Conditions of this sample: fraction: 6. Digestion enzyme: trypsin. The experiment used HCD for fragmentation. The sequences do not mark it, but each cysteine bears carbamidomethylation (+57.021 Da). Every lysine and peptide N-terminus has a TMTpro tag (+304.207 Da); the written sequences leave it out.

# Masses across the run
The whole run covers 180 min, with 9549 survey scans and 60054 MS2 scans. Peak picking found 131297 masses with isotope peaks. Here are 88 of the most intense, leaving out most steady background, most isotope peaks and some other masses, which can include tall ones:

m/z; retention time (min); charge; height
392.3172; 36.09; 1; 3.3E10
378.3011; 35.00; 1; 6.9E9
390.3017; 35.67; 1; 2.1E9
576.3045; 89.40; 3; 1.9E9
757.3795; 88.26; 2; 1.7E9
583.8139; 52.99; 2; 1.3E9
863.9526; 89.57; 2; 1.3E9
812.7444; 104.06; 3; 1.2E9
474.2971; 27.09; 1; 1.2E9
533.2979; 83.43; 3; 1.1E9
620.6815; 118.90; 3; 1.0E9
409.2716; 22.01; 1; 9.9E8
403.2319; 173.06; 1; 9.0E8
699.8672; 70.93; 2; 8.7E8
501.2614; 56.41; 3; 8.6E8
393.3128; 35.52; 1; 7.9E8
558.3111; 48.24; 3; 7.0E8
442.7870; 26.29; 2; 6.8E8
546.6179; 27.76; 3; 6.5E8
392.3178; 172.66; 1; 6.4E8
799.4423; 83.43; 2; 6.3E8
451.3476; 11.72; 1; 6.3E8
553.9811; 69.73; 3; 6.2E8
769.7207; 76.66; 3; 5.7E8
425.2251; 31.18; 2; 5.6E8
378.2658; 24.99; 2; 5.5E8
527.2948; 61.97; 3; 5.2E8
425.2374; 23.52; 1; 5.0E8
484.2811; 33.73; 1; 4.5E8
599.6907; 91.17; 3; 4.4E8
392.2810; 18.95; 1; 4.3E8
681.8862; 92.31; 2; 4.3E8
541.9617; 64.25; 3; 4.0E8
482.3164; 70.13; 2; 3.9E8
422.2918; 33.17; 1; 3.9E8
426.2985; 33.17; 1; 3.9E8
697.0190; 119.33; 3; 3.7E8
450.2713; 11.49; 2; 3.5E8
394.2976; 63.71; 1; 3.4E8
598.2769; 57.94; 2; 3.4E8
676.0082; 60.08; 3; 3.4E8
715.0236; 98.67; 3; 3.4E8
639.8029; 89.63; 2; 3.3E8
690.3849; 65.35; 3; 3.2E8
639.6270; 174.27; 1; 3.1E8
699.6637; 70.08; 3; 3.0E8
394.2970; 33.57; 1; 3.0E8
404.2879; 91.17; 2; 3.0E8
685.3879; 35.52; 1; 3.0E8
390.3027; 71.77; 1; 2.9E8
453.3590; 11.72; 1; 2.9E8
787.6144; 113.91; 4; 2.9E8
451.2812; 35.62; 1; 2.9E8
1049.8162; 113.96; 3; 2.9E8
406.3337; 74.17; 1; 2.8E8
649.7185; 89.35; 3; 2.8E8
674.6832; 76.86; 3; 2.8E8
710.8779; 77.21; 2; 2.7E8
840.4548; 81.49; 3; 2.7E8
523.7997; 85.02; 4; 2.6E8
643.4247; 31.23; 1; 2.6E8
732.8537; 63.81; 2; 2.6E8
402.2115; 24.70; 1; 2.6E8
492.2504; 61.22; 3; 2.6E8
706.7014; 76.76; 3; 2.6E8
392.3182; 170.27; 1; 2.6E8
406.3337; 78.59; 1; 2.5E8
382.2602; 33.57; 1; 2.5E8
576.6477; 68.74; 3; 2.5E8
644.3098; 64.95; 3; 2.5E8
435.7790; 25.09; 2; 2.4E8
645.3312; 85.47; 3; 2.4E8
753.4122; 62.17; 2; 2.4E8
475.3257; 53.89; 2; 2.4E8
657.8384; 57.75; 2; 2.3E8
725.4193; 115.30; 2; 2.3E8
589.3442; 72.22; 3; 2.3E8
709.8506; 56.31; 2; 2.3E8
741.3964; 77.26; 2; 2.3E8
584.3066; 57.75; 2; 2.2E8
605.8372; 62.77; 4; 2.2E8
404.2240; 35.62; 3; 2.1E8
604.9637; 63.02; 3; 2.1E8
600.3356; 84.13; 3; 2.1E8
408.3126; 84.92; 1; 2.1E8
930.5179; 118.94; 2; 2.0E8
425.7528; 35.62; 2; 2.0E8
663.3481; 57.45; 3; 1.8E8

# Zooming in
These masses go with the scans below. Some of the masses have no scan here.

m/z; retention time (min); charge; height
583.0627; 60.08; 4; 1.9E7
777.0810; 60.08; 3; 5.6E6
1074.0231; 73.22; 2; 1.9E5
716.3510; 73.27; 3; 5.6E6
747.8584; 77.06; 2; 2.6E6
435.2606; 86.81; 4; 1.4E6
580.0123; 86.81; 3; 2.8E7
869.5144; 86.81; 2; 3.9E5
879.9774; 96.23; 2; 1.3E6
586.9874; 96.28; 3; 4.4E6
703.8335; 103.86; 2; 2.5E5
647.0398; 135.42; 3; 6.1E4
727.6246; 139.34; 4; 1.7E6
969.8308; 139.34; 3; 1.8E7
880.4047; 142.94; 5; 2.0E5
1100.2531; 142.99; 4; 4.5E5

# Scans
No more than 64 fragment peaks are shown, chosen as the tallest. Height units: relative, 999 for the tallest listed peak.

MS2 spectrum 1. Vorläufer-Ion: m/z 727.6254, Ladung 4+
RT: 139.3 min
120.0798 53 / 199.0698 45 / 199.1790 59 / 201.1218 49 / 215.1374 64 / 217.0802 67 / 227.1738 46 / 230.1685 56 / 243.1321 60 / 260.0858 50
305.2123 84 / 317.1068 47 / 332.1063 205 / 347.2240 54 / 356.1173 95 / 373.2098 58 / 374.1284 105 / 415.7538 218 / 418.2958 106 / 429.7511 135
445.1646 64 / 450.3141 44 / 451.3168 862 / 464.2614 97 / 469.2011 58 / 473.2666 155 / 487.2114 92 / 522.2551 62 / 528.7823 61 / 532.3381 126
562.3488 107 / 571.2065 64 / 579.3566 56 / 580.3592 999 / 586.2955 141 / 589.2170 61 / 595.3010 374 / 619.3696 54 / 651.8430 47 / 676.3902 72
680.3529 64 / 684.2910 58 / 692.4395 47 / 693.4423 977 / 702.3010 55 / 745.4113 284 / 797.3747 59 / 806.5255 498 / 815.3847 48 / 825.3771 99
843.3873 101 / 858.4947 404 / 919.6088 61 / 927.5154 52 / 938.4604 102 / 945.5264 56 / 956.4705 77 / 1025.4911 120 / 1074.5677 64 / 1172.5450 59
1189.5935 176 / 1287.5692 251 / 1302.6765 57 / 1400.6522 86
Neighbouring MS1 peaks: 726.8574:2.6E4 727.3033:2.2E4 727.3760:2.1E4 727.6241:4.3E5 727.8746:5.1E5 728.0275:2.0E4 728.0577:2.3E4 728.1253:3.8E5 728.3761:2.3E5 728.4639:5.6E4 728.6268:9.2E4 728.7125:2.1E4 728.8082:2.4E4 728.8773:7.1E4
Annotation: 199.0698 [SE-H2O internal], 199.1790 [II-CO internal], 201.1218 [LS internal], 215.1374 [LE-CO internal], 217.0802 [SE internal], 227.1738 [II internal], 243.1321 [LE internal], 260.0858 [SGD internal], 305.2123 [whole tag], 317.1068 [GSGD internal], 332.1063 [SED internal], 347.2240 [y3++], 418.2958 [b1+], 451.3168 [y1+], 532.3381 [b2+], 562.3488 [y2-H2O+], 580.3592 [y2+], 619.3696 [b3+], 676.3902 [b4+], 693.4423 [y3+], 745.4113 [b5-H3PO4+], 806.5255 [y4+], 825.3771 [b5-H2O+], 843.3873 [b5+], 858.4947 [b6-H3PO4+], 919.6088 [y5+], 938.4604 [b6-H2O+], 945.5264 [b7-H3PO4+], 956.4705 [b6+], 1025.4911 [b7-H2O+], 1074.5677 [b8-H3PO4+], 1172.5450 [b8+], 1189.5935 [b9-H3PO4+], 1287.5692 [b9+], 1302.6765 [b10-H3PO4+], 1400.6522 [b10+]
Peptide call: LNSGS(+79.97)LSEDLGSAGGSGDIILEK (prob. 0.65); LNS(+79.97)GSLSEDLGSAGGSGDIILEK (prob. 0.30)
Too few site-determining ions to place the modification firmly.

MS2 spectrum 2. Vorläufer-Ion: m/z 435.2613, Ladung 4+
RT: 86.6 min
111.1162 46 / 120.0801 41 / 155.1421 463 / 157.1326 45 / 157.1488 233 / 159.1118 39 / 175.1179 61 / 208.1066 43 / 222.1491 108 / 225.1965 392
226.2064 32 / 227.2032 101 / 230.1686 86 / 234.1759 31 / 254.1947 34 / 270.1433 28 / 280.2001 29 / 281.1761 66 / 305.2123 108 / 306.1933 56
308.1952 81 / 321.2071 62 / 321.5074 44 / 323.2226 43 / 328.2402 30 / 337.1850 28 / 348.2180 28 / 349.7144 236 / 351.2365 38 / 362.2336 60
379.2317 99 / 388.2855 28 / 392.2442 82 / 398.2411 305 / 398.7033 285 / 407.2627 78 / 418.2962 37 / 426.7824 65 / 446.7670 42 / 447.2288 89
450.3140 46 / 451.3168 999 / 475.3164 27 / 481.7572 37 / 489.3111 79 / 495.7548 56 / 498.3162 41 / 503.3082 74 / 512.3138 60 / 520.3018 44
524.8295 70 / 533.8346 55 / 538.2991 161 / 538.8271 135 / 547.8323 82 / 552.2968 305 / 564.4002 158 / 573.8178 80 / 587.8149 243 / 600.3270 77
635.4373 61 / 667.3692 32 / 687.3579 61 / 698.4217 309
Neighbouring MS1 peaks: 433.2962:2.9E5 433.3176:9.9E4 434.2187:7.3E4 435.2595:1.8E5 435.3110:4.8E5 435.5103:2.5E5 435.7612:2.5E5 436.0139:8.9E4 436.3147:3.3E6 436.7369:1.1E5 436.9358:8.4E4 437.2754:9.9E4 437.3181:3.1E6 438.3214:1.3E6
Annotation: 305.2123 [whole tag], 308.1952 [b3++], 349.7144 [b4-H3PO4++], 362.2336 [b1+], 379.2317 [PPLA internal], 398.2411 [b5-H3PO4++], 398.7033 [b4++], 446.7670 [b6-H3PO4++], 447.2288 [b5++], 451.3168 [y1+], 495.7548 [b6++], 503.3082 [b7-H3PO4++], 538.8271 [b8-H3PO4++], 552.2968 [b7++], 564.4002 [y2+], 587.8149 [b8++], 635.4373 [y3+], 698.4217 [b4-H3PO4+]
Peptide call: GPRT(+79.97)PPLAIK (prob. 0.99)

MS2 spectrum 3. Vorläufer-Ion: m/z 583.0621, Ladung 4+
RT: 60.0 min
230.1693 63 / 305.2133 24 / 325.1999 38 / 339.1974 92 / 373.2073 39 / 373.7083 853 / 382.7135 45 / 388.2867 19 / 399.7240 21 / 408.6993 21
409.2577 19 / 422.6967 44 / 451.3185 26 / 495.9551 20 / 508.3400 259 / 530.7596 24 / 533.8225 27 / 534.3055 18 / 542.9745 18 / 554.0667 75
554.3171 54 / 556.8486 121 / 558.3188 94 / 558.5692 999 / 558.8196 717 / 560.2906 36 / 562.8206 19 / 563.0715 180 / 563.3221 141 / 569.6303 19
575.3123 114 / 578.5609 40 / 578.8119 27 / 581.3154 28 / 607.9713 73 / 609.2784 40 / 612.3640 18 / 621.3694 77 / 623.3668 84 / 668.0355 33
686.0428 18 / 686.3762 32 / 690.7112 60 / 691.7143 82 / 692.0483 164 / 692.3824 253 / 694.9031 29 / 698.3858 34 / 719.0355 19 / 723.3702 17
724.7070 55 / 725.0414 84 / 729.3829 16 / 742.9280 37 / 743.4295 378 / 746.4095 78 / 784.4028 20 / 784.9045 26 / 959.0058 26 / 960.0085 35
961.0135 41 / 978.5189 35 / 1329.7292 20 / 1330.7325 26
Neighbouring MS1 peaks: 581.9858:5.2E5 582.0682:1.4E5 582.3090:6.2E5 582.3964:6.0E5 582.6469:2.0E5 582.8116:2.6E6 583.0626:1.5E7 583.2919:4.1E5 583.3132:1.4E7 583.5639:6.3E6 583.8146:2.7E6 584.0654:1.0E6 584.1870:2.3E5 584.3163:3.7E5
Annotation: 305.2133 [whole tag], 339.1974 [b3++], 373.7083 [b4-H3PO4++], 422.6967 [b4++], 451.3185 [y1+], 495.9551 [y8+++], 508.3400 [y2+], 556.8486 [y5++], 558.5692 [precursor-H3PO4++++], 558.8196 [precursor-H3PO4++++ 13C], 560.2906 [b7-H3PO4++], 569.6303 [b9+++], 578.5609 [precursor-H2O++++], 578.8119 [precursor-NH3++++], 607.9713 [b10+++], 609.2784 [b7++], 612.3640 [y6-H2O++], 621.3694 [y6++], 623.3668 [y3+], 694.9031 [y7++], 743.4295 [y8++], 746.4095 [b4-H3PO4+], 978.5189 [PFEGKN(+0.98) internal]
Peptide call: RSES(+79.97)PFEGKN(+0.98)GK (prob. 0.90)

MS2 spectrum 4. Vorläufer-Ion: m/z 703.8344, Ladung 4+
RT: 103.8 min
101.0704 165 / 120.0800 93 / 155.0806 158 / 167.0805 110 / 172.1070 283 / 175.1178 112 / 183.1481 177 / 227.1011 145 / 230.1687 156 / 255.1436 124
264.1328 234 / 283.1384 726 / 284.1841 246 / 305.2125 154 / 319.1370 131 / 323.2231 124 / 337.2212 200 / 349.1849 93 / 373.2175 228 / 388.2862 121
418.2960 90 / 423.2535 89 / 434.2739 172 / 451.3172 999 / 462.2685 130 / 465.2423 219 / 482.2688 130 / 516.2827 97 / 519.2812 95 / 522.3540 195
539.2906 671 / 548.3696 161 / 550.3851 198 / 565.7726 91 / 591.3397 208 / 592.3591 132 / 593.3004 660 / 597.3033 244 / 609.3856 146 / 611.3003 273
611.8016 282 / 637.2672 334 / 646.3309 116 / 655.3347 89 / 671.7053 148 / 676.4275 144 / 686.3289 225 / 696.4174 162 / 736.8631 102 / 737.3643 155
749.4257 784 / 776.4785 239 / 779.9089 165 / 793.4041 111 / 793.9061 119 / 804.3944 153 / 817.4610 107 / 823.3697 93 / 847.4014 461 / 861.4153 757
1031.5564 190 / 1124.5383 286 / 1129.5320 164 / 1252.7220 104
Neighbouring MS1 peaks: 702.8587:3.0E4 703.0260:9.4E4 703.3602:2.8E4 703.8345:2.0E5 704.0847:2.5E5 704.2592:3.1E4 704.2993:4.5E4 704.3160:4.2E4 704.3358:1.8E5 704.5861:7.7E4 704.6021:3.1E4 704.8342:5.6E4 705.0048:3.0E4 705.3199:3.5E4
Annotation: 101.0704 [imm Q], 175.1178 [y1+], 283.1384 [QPG internal], 305.2125 [whole tag], 319.1370 [y5++], 349.1849 [PPPG internal], 373.2175 [y3+], 462.2685 [PPPGI internal], 465.2423 [b1+], 516.2827 [y10-H3PO4++], 539.2906 [y5-H3PO4+], 593.3004 [b2+], 637.2672 [y5+], 749.4257 [y7-H3PO4+], 804.3944 [b5+], 847.4014 [y7+], 861.4153 [b6+], 1031.5564 [y10-H3PO4+], 1124.5383 [b9-H3PO4+], 1129.5320 [y10+]
Peptide call: CQPGGGPPS(+79.97)PPPGIPGQPLPS(+79.97)PTR (prob. 0.85); anything else (prob. 0.15)

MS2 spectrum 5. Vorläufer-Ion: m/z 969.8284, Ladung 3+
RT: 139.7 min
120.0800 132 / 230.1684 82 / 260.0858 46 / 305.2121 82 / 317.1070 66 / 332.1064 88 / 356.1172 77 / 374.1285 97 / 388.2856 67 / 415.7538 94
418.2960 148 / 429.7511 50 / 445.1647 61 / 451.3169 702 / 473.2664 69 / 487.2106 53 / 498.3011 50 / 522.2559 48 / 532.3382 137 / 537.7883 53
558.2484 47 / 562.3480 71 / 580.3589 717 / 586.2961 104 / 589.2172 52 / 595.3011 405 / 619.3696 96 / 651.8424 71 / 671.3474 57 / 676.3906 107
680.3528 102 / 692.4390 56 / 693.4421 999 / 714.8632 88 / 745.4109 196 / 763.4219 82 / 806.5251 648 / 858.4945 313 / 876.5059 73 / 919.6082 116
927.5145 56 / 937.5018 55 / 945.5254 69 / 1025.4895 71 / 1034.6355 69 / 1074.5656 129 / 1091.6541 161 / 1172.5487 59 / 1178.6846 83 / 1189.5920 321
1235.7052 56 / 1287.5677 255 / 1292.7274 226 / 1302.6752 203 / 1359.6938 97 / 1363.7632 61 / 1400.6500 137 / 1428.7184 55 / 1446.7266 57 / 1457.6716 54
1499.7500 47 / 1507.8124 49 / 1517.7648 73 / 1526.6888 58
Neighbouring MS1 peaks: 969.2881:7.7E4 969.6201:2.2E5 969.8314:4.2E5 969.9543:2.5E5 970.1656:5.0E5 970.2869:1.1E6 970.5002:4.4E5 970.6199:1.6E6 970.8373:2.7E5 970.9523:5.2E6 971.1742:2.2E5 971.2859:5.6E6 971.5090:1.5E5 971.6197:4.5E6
Annotation: 260.0858 [SGD internal], 305.2121 [whole tag], 317.1070 [GSGD internal], 418.2960 [b1+], 451.3169 [y1+], 532.3382 [b2+], 562.3480 [y2-H2O+], 580.3589 [y2+], 619.3696 [b3+], 676.3906 [b4+], 693.4421 [y3+], 745.4109 [b5-H2O+], 763.4219 [b5+], 806.5251 [y4+], 858.4945 [b6-H2O+], 876.5059 [b6+], 919.6082 [y5+], 945.5254 [b7-H3PO4+], 1025.4895 [b7-H2O+], 1034.6355 [y6+], 1074.5656 [b8-H3PO4+], 1091.6541 [y7+], 1172.5487 [b8+], 1178.6846 [y8+], 1189.5920 [b9-H3PO4+], 1235.7052 [y9+], 1287.5677 [b9+], 1292.7274 [y10+], 1302.6752 [b10-H3PO4+], 1359.6938 [b11-H3PO4+], 1363.7632 [y11+], 1400.6500 [b10+], 1446.7266 [b12-H3PO4+], 1457.6716 [b11+], 1507.8124 [y13+], 1517.7648 [b13-H3PO4+], 1526.6888 [b12-H2O+]
Peptide call: LNSGSLS(+79.97)EDLGSAGGSGDIILEK (prob. 0.60); LNSGS(+79.97)LSEDLGSAGGSGDIILEK (prob. 0.35)
Too few site-determining ions to place the modification firmly.

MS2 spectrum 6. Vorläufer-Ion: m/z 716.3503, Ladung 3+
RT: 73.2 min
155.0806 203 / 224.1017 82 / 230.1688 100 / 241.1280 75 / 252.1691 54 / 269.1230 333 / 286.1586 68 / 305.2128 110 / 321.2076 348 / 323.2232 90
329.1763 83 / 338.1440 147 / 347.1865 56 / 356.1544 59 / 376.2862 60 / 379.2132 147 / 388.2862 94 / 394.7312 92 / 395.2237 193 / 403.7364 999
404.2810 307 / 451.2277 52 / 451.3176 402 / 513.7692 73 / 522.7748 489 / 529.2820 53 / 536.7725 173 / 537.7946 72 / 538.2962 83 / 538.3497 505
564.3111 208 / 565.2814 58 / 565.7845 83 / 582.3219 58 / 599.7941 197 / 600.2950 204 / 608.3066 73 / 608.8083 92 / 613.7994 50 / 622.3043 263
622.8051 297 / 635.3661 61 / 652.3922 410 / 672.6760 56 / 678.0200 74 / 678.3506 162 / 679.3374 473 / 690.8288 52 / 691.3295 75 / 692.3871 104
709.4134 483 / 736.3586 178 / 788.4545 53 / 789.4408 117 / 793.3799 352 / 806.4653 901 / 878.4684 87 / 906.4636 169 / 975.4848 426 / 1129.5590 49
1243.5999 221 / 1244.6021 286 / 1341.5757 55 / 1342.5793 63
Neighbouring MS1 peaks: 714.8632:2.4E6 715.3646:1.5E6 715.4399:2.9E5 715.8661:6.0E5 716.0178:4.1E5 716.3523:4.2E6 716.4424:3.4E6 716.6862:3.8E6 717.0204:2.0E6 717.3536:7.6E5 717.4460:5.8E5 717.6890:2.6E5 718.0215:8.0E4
Annotation: 155.0806 [PG internal], 269.1230 [PGN internal], 305.2128 [whole tag], 356.1544 [PGNS internal], 376.2862 [a1+], 394.7312 [y5-H2O++], 395.2237 [y5-NH3++], 403.7364 [y5++], 404.2810 [b1+], 451.3176 [y1+], 529.2820 [y8-NH3++], 537.7946 [y8++], 538.2962 [y8++ 13C], 538.3497 [y2+], 564.3111 [b2+], 635.3661 [y3-NH3+], 652.3922 [y3+], 679.3374 [b3+], 692.3871 [y4-NH3+], 709.4134 [y4+], 736.3586 [b4+], 788.4545 [y5-H2O+], 789.4408 [y5-NH3+], 793.3799 [b5+], 806.4653 [y5+], 878.4684 [a6+], 906.4636 [b6+], 975.4848 [b7-H3PO4+], 1129.5590 [b9-H3PO4+], 1243.5999 [b10-H3PO4+], 1244.6021 [b10-H3PO4+ 13C], 1341.5757 [b10+], 1342.5793 [b10+ 13C]
Peptide call: VCN(+0.98)GGIS(+79.97)PGNPGNSK (prob. 0.90)

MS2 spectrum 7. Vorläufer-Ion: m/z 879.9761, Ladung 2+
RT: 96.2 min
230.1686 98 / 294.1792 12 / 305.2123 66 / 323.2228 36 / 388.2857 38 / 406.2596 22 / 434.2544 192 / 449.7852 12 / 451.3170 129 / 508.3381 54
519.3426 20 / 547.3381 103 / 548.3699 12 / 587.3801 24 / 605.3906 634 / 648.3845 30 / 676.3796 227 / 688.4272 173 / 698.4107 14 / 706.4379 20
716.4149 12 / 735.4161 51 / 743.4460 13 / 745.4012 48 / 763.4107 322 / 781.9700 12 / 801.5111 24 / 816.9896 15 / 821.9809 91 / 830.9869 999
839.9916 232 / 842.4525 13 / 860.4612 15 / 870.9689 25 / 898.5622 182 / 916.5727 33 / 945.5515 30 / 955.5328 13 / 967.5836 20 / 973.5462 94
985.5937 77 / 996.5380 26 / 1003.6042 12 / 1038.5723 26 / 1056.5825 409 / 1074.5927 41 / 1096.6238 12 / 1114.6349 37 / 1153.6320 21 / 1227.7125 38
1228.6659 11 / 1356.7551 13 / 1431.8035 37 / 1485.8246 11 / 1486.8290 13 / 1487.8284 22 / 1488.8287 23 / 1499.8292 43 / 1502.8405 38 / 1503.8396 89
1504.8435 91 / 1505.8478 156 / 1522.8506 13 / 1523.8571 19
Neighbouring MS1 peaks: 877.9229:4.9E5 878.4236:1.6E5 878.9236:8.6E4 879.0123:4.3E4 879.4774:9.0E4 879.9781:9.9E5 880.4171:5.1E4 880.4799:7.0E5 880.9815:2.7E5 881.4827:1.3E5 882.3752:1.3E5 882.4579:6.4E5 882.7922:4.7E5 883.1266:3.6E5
Annotation: 305.2123 [whole tag], 406.2596 [a1+], 434.2544 [b1+], 449.7852 [y6-H3PO4++], 451.3170 [y1+], 508.3381 [y2+], 519.3426 [a2+], 547.3381 [b2+], 587.3801 [y3-H2O+], 605.3906 [y3+], 648.3845 [a3+], 676.3796 [b3+], 688.4272 [y4-H3PO4+], 735.4161 [a4+], 745.4012 [b4-H2O+], 763.4107 [b4+], 801.5111 [y5-H3PO4+], 830.9869 [precursor-H3PO4++], 842.4525 [b5-H2O+], 860.4612 [b5+], 870.9689 [precursor-H2O++], 898.5622 [y6-H3PO4+], 945.5515 [a6+], 955.5328 [b6-H2O+], 973.5462 [b6+], 985.5937 [y7-H3PO4+], 996.5380 [y6+], 1056.5825 [b7-H3PO4+], 1114.6349 [y8-H3PO4+], 1153.6320 [b8-H3PO4+], 1227.7125 [y9-H3PO4+]
Peptide call: ELESPLT(+79.97)PGK (prob. 0.99)

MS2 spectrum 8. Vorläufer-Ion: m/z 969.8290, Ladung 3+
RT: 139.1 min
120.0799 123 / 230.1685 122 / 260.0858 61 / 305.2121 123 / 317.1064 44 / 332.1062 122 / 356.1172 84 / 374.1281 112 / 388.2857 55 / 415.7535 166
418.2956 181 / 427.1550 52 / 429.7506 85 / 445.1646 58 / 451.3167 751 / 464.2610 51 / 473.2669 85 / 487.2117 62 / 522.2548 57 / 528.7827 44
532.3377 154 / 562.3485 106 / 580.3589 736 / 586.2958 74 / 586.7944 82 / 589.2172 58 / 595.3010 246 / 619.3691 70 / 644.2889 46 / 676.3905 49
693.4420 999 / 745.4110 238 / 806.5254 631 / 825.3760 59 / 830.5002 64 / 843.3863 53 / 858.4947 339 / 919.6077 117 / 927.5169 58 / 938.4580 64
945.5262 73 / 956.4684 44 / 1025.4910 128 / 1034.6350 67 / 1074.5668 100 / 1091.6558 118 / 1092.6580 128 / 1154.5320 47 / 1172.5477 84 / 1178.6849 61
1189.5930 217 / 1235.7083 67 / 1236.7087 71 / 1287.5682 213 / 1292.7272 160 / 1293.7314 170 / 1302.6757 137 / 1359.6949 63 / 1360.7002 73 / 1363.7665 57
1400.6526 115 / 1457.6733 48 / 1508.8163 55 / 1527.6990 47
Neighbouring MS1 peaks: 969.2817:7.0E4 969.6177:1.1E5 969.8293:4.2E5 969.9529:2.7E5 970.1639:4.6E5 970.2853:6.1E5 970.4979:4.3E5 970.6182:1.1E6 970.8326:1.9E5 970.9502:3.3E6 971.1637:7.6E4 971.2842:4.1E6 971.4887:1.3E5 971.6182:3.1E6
Annotation: 260.0858 [SGD internal], 305.2121 [whole tag], 317.1064 [GSGD internal], 332.1062 [SED internal], 418.2956 [b1+], 451.3167 [y1+], 532.3377 [b2+], 562.3485 [y2-H2O+], 580.3589 [y2+], 619.3691 [b3+], 676.3905 [b4+], 693.4420 [y3+], 745.4110 [b5-H3PO4+], 806.5254 [y4+], 825.3760 [b5-H2O+], 843.3863 [b5+], 858.4947 [b6-H3PO4+], 919.6077 [y5+], 938.4580 [b6-H2O+], 945.5262 [b7-H3PO4+], 956.4684 [b6+], 1025.4910 [b7-H2O+], 1034.6350 [y6+], 1074.5668 [b8-H3PO4+], 1091.6558 [y7+], 1092.6580 [y7+ 13C], 1154.5320 [b8-H2O+], 1172.5477 [b8+], 1178.6849 [y8+], 1189.5930 [b9-H3PO4+], 1235.7083 [y9+], 1236.7087 [y9+ 13C], 1287.5682 [b9+], 1292.7272 [y10+], 1293.7314 [y10+ 13C], 1302.6757 [b10-H3PO4+], 1359.6949 [b11-H3PO4+], 1360.7002 [b11-H3PO4+ 13C], 1363.7665 [y11+], 1400.6526 [b10+], 1457.6733 [b11+]
Peptide call: LNSGS(+79.97)LSEDLGSAGGSGDIILEK (prob. 0.85); LNS(+79.97)GSLSEDLGSAGGSGDIILEK (prob. 0.10)
Too few site-determining ions to place the modification firmly.

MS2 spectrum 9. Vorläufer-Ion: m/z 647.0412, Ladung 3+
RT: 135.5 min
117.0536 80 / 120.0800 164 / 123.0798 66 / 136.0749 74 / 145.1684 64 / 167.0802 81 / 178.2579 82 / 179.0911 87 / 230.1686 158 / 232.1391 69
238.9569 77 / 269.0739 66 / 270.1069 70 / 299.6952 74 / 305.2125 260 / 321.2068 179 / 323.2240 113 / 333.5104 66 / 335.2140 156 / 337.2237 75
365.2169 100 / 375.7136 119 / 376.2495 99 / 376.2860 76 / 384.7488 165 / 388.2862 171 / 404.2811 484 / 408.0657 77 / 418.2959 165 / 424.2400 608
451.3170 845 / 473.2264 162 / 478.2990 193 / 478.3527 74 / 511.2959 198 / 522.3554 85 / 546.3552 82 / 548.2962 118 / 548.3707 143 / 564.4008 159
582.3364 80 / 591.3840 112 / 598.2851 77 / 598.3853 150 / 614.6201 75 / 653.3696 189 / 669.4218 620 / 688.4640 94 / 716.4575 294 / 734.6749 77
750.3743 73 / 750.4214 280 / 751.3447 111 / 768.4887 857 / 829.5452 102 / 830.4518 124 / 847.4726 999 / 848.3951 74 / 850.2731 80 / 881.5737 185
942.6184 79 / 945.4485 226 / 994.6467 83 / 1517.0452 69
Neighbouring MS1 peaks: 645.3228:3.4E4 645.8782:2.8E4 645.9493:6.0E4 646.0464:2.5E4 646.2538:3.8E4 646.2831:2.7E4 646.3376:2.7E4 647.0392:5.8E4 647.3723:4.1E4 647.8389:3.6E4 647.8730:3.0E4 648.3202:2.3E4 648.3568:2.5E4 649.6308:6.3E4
Annotation: 232.1391 [y2+], 305.2125 [whole tag], 365.2169 [PPAV internal], 375.7136 [y8-H3PO4++], 376.2860 [a1+], 404.2811 [b1+], 424.2400 [y9-H3PO4++], 473.2264 [y9++], 478.2990 [PPAVI internal], 511.2959 [y5-H3PO4+], 582.3364 [y6-H3PO4+], 591.3840 [PPAVII internal], 598.3853 [b3+], 653.3696 [y7-H3PO4+], 669.4218 [b4+], 750.4214 [y8-H3PO4+], 751.3447 [y7+], 768.4887 [b5+], 847.4726 [y9-H3PO4+], 848.3951 [y8+], 881.5737 [b6+], 945.4485 [y9+], 994.6467 [b7+]
Peptide call: VPPAVIIPPAAPLS(+79.97)GR (prob. 0.95)

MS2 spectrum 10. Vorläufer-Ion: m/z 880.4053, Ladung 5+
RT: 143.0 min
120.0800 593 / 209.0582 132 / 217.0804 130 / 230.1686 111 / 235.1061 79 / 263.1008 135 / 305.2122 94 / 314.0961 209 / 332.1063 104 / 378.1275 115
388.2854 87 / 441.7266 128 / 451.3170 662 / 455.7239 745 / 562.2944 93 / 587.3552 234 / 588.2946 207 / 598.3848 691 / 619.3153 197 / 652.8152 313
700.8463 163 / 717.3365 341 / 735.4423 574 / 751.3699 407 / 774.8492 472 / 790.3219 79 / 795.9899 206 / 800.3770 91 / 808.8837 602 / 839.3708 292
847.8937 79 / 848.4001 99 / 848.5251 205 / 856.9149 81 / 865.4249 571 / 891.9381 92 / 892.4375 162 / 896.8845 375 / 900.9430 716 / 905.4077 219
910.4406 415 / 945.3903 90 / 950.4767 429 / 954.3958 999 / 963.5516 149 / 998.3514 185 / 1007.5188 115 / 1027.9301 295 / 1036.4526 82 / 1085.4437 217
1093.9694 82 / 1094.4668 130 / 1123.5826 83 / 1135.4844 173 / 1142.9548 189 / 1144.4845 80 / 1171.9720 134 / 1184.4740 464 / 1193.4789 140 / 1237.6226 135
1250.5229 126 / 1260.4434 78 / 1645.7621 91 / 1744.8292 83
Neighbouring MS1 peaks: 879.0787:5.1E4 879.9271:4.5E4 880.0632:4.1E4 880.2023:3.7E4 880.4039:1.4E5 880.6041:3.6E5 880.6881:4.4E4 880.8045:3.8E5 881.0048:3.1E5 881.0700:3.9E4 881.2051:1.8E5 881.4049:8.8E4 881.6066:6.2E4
Annotation: 120.0800 [imm F], 217.0804 [DT internal], 235.1061 [DF-CO internal], 263.1008 [DF internal], 305.2122 [whole tag], 314.0961 [DDT-H2O internal], 332.1063 [DDT internal], 378.1275 [DDF internal], 451.3170 [y1+], 455.7239 [b5++], 562.2944 [y6++], 587.3552 [b3-H3PO4+], 588.2946 [b8++], 598.3848 [y2+], 619.3153 [y7++], 652.8152 [b9++], 700.8463 [y8++], 717.3365 [b10++], 735.4423 [y3+], 751.3699 [y9++], 774.8492 [b11++], 800.3770 [y10-NH3++], 808.8837 [y10++], 839.3708 [b12++], 847.8937 [b13-H3PO4++], 848.4001 [b13-H3PO4++ 13C], 848.5251 [y4+], 856.9149 [y11-NH3++], 865.4249 [y11++], 891.9381 [y12-H2O++], 892.4375 [b5-H2O+], 896.8845 [b13++], 900.9430 [y12++], 905.4077 [b14-H3PO4++], 910.4406 [b5+], 945.3903 [b14-H2O++], 950.4767 [y13++], 954.3958 [b14++], 963.5516 [y5+], 1027.9301 [b15++], 1036.4526 [b16-H3PO4++], 1085.4437 [b16++], 1093.9694 [b17-H3PO4++], 1094.4668 [b17-H3PO4++ 13C], 1123.5826 [y6+], 1142.9548 [b17++], 1144.4845 [b18-H3PO4++], 1184.4740 [b18-H2O++], 1193.4789 [b18++], 1237.6226 [y7+]
Peptide call: GRS(+79.97)PQPPAEEDEDDFDDTLVAIDTYNCDLHFK (prob. 0.98)

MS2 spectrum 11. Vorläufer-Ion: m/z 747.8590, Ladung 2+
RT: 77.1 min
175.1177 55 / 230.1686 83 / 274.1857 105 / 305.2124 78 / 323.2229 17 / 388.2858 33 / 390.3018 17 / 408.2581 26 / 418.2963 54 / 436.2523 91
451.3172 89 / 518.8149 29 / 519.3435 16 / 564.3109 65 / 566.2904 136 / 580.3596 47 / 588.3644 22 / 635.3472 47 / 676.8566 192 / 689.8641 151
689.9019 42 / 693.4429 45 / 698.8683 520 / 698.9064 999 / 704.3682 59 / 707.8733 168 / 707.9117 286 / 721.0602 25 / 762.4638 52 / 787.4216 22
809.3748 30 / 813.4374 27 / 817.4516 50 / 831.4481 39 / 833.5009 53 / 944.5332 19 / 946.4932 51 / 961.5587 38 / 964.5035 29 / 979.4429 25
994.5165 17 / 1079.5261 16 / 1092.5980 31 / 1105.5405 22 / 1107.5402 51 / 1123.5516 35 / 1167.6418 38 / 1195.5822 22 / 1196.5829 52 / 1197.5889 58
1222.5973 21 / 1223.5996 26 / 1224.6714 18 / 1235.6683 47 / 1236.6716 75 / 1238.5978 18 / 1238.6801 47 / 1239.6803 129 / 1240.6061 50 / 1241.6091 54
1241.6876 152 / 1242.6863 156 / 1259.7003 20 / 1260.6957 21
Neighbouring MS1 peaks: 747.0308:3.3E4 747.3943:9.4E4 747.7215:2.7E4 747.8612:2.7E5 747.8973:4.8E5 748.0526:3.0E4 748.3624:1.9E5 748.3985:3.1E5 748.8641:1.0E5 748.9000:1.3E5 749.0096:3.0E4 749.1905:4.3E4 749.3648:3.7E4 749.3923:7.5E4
Annotation: 175.1177 [y1+], 274.1857 [y2+], 305.2124 [whole tag], 390.3018 [a1+], 418.2963 [b1+], 519.3435 [b2+], 566.2904 [y4+], 588.3644 [b3-H3PO4+], 698.8683 [precursor-H3PO4++], 809.3748 [y6+], 831.4481 [b5-H3PO4+], 979.4429 [y8-H3PO4+], 994.5165 [b6-H3PO4+], 1123.5516 [b7-H3PO4+]
Peptide call: LTS(+79.97)QDYEVR (prob. 0.90)

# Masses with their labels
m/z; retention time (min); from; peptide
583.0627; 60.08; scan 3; RSES(+79.97)PFEGKN(+0.98)GK
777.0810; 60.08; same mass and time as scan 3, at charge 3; RSES(+79.97)PFEGKN(+0.98)GK
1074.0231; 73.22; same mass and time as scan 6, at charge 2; VCN(+0.98)GGIS(+79.97)PGNPGNSK
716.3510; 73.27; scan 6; VCN(+0.98)GGIS(+79.97)PGNPGNSK
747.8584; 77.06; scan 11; LTS(+79.97)QDYEVR
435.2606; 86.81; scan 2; GPRT(+79.97)PPLAIK
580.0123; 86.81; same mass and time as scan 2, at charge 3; GPRT(+79.97)PPLAIK
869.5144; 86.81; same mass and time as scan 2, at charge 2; GPRT(+79.97)PPLAIK
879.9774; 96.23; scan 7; ELESPLT(+79.97)PGK
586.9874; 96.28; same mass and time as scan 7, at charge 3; ELESPLT(+79.97)PGK
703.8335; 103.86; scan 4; CQPGGGPPS(+79.97)PPPGIPGQPLPS(+79.97)PTR
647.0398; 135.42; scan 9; VPPAVIIPPAAPLS(+79.97)GR
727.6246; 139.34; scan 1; LNSGS(+79.97)LSEDLGSAGGSGDIILEK (site uncertain)
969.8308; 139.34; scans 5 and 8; LNSGS(+79.97)LSEDLGSAGGSGDIILEK (site uncertain)
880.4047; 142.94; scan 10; GRS(+79.97)PQPPAEEDEDDFDDTLVAIDTYNCDLHFK
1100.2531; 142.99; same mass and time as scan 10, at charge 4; GRS(+79.97)PQPPAEEDEDDFDDTLVAIDTYNCDLHFK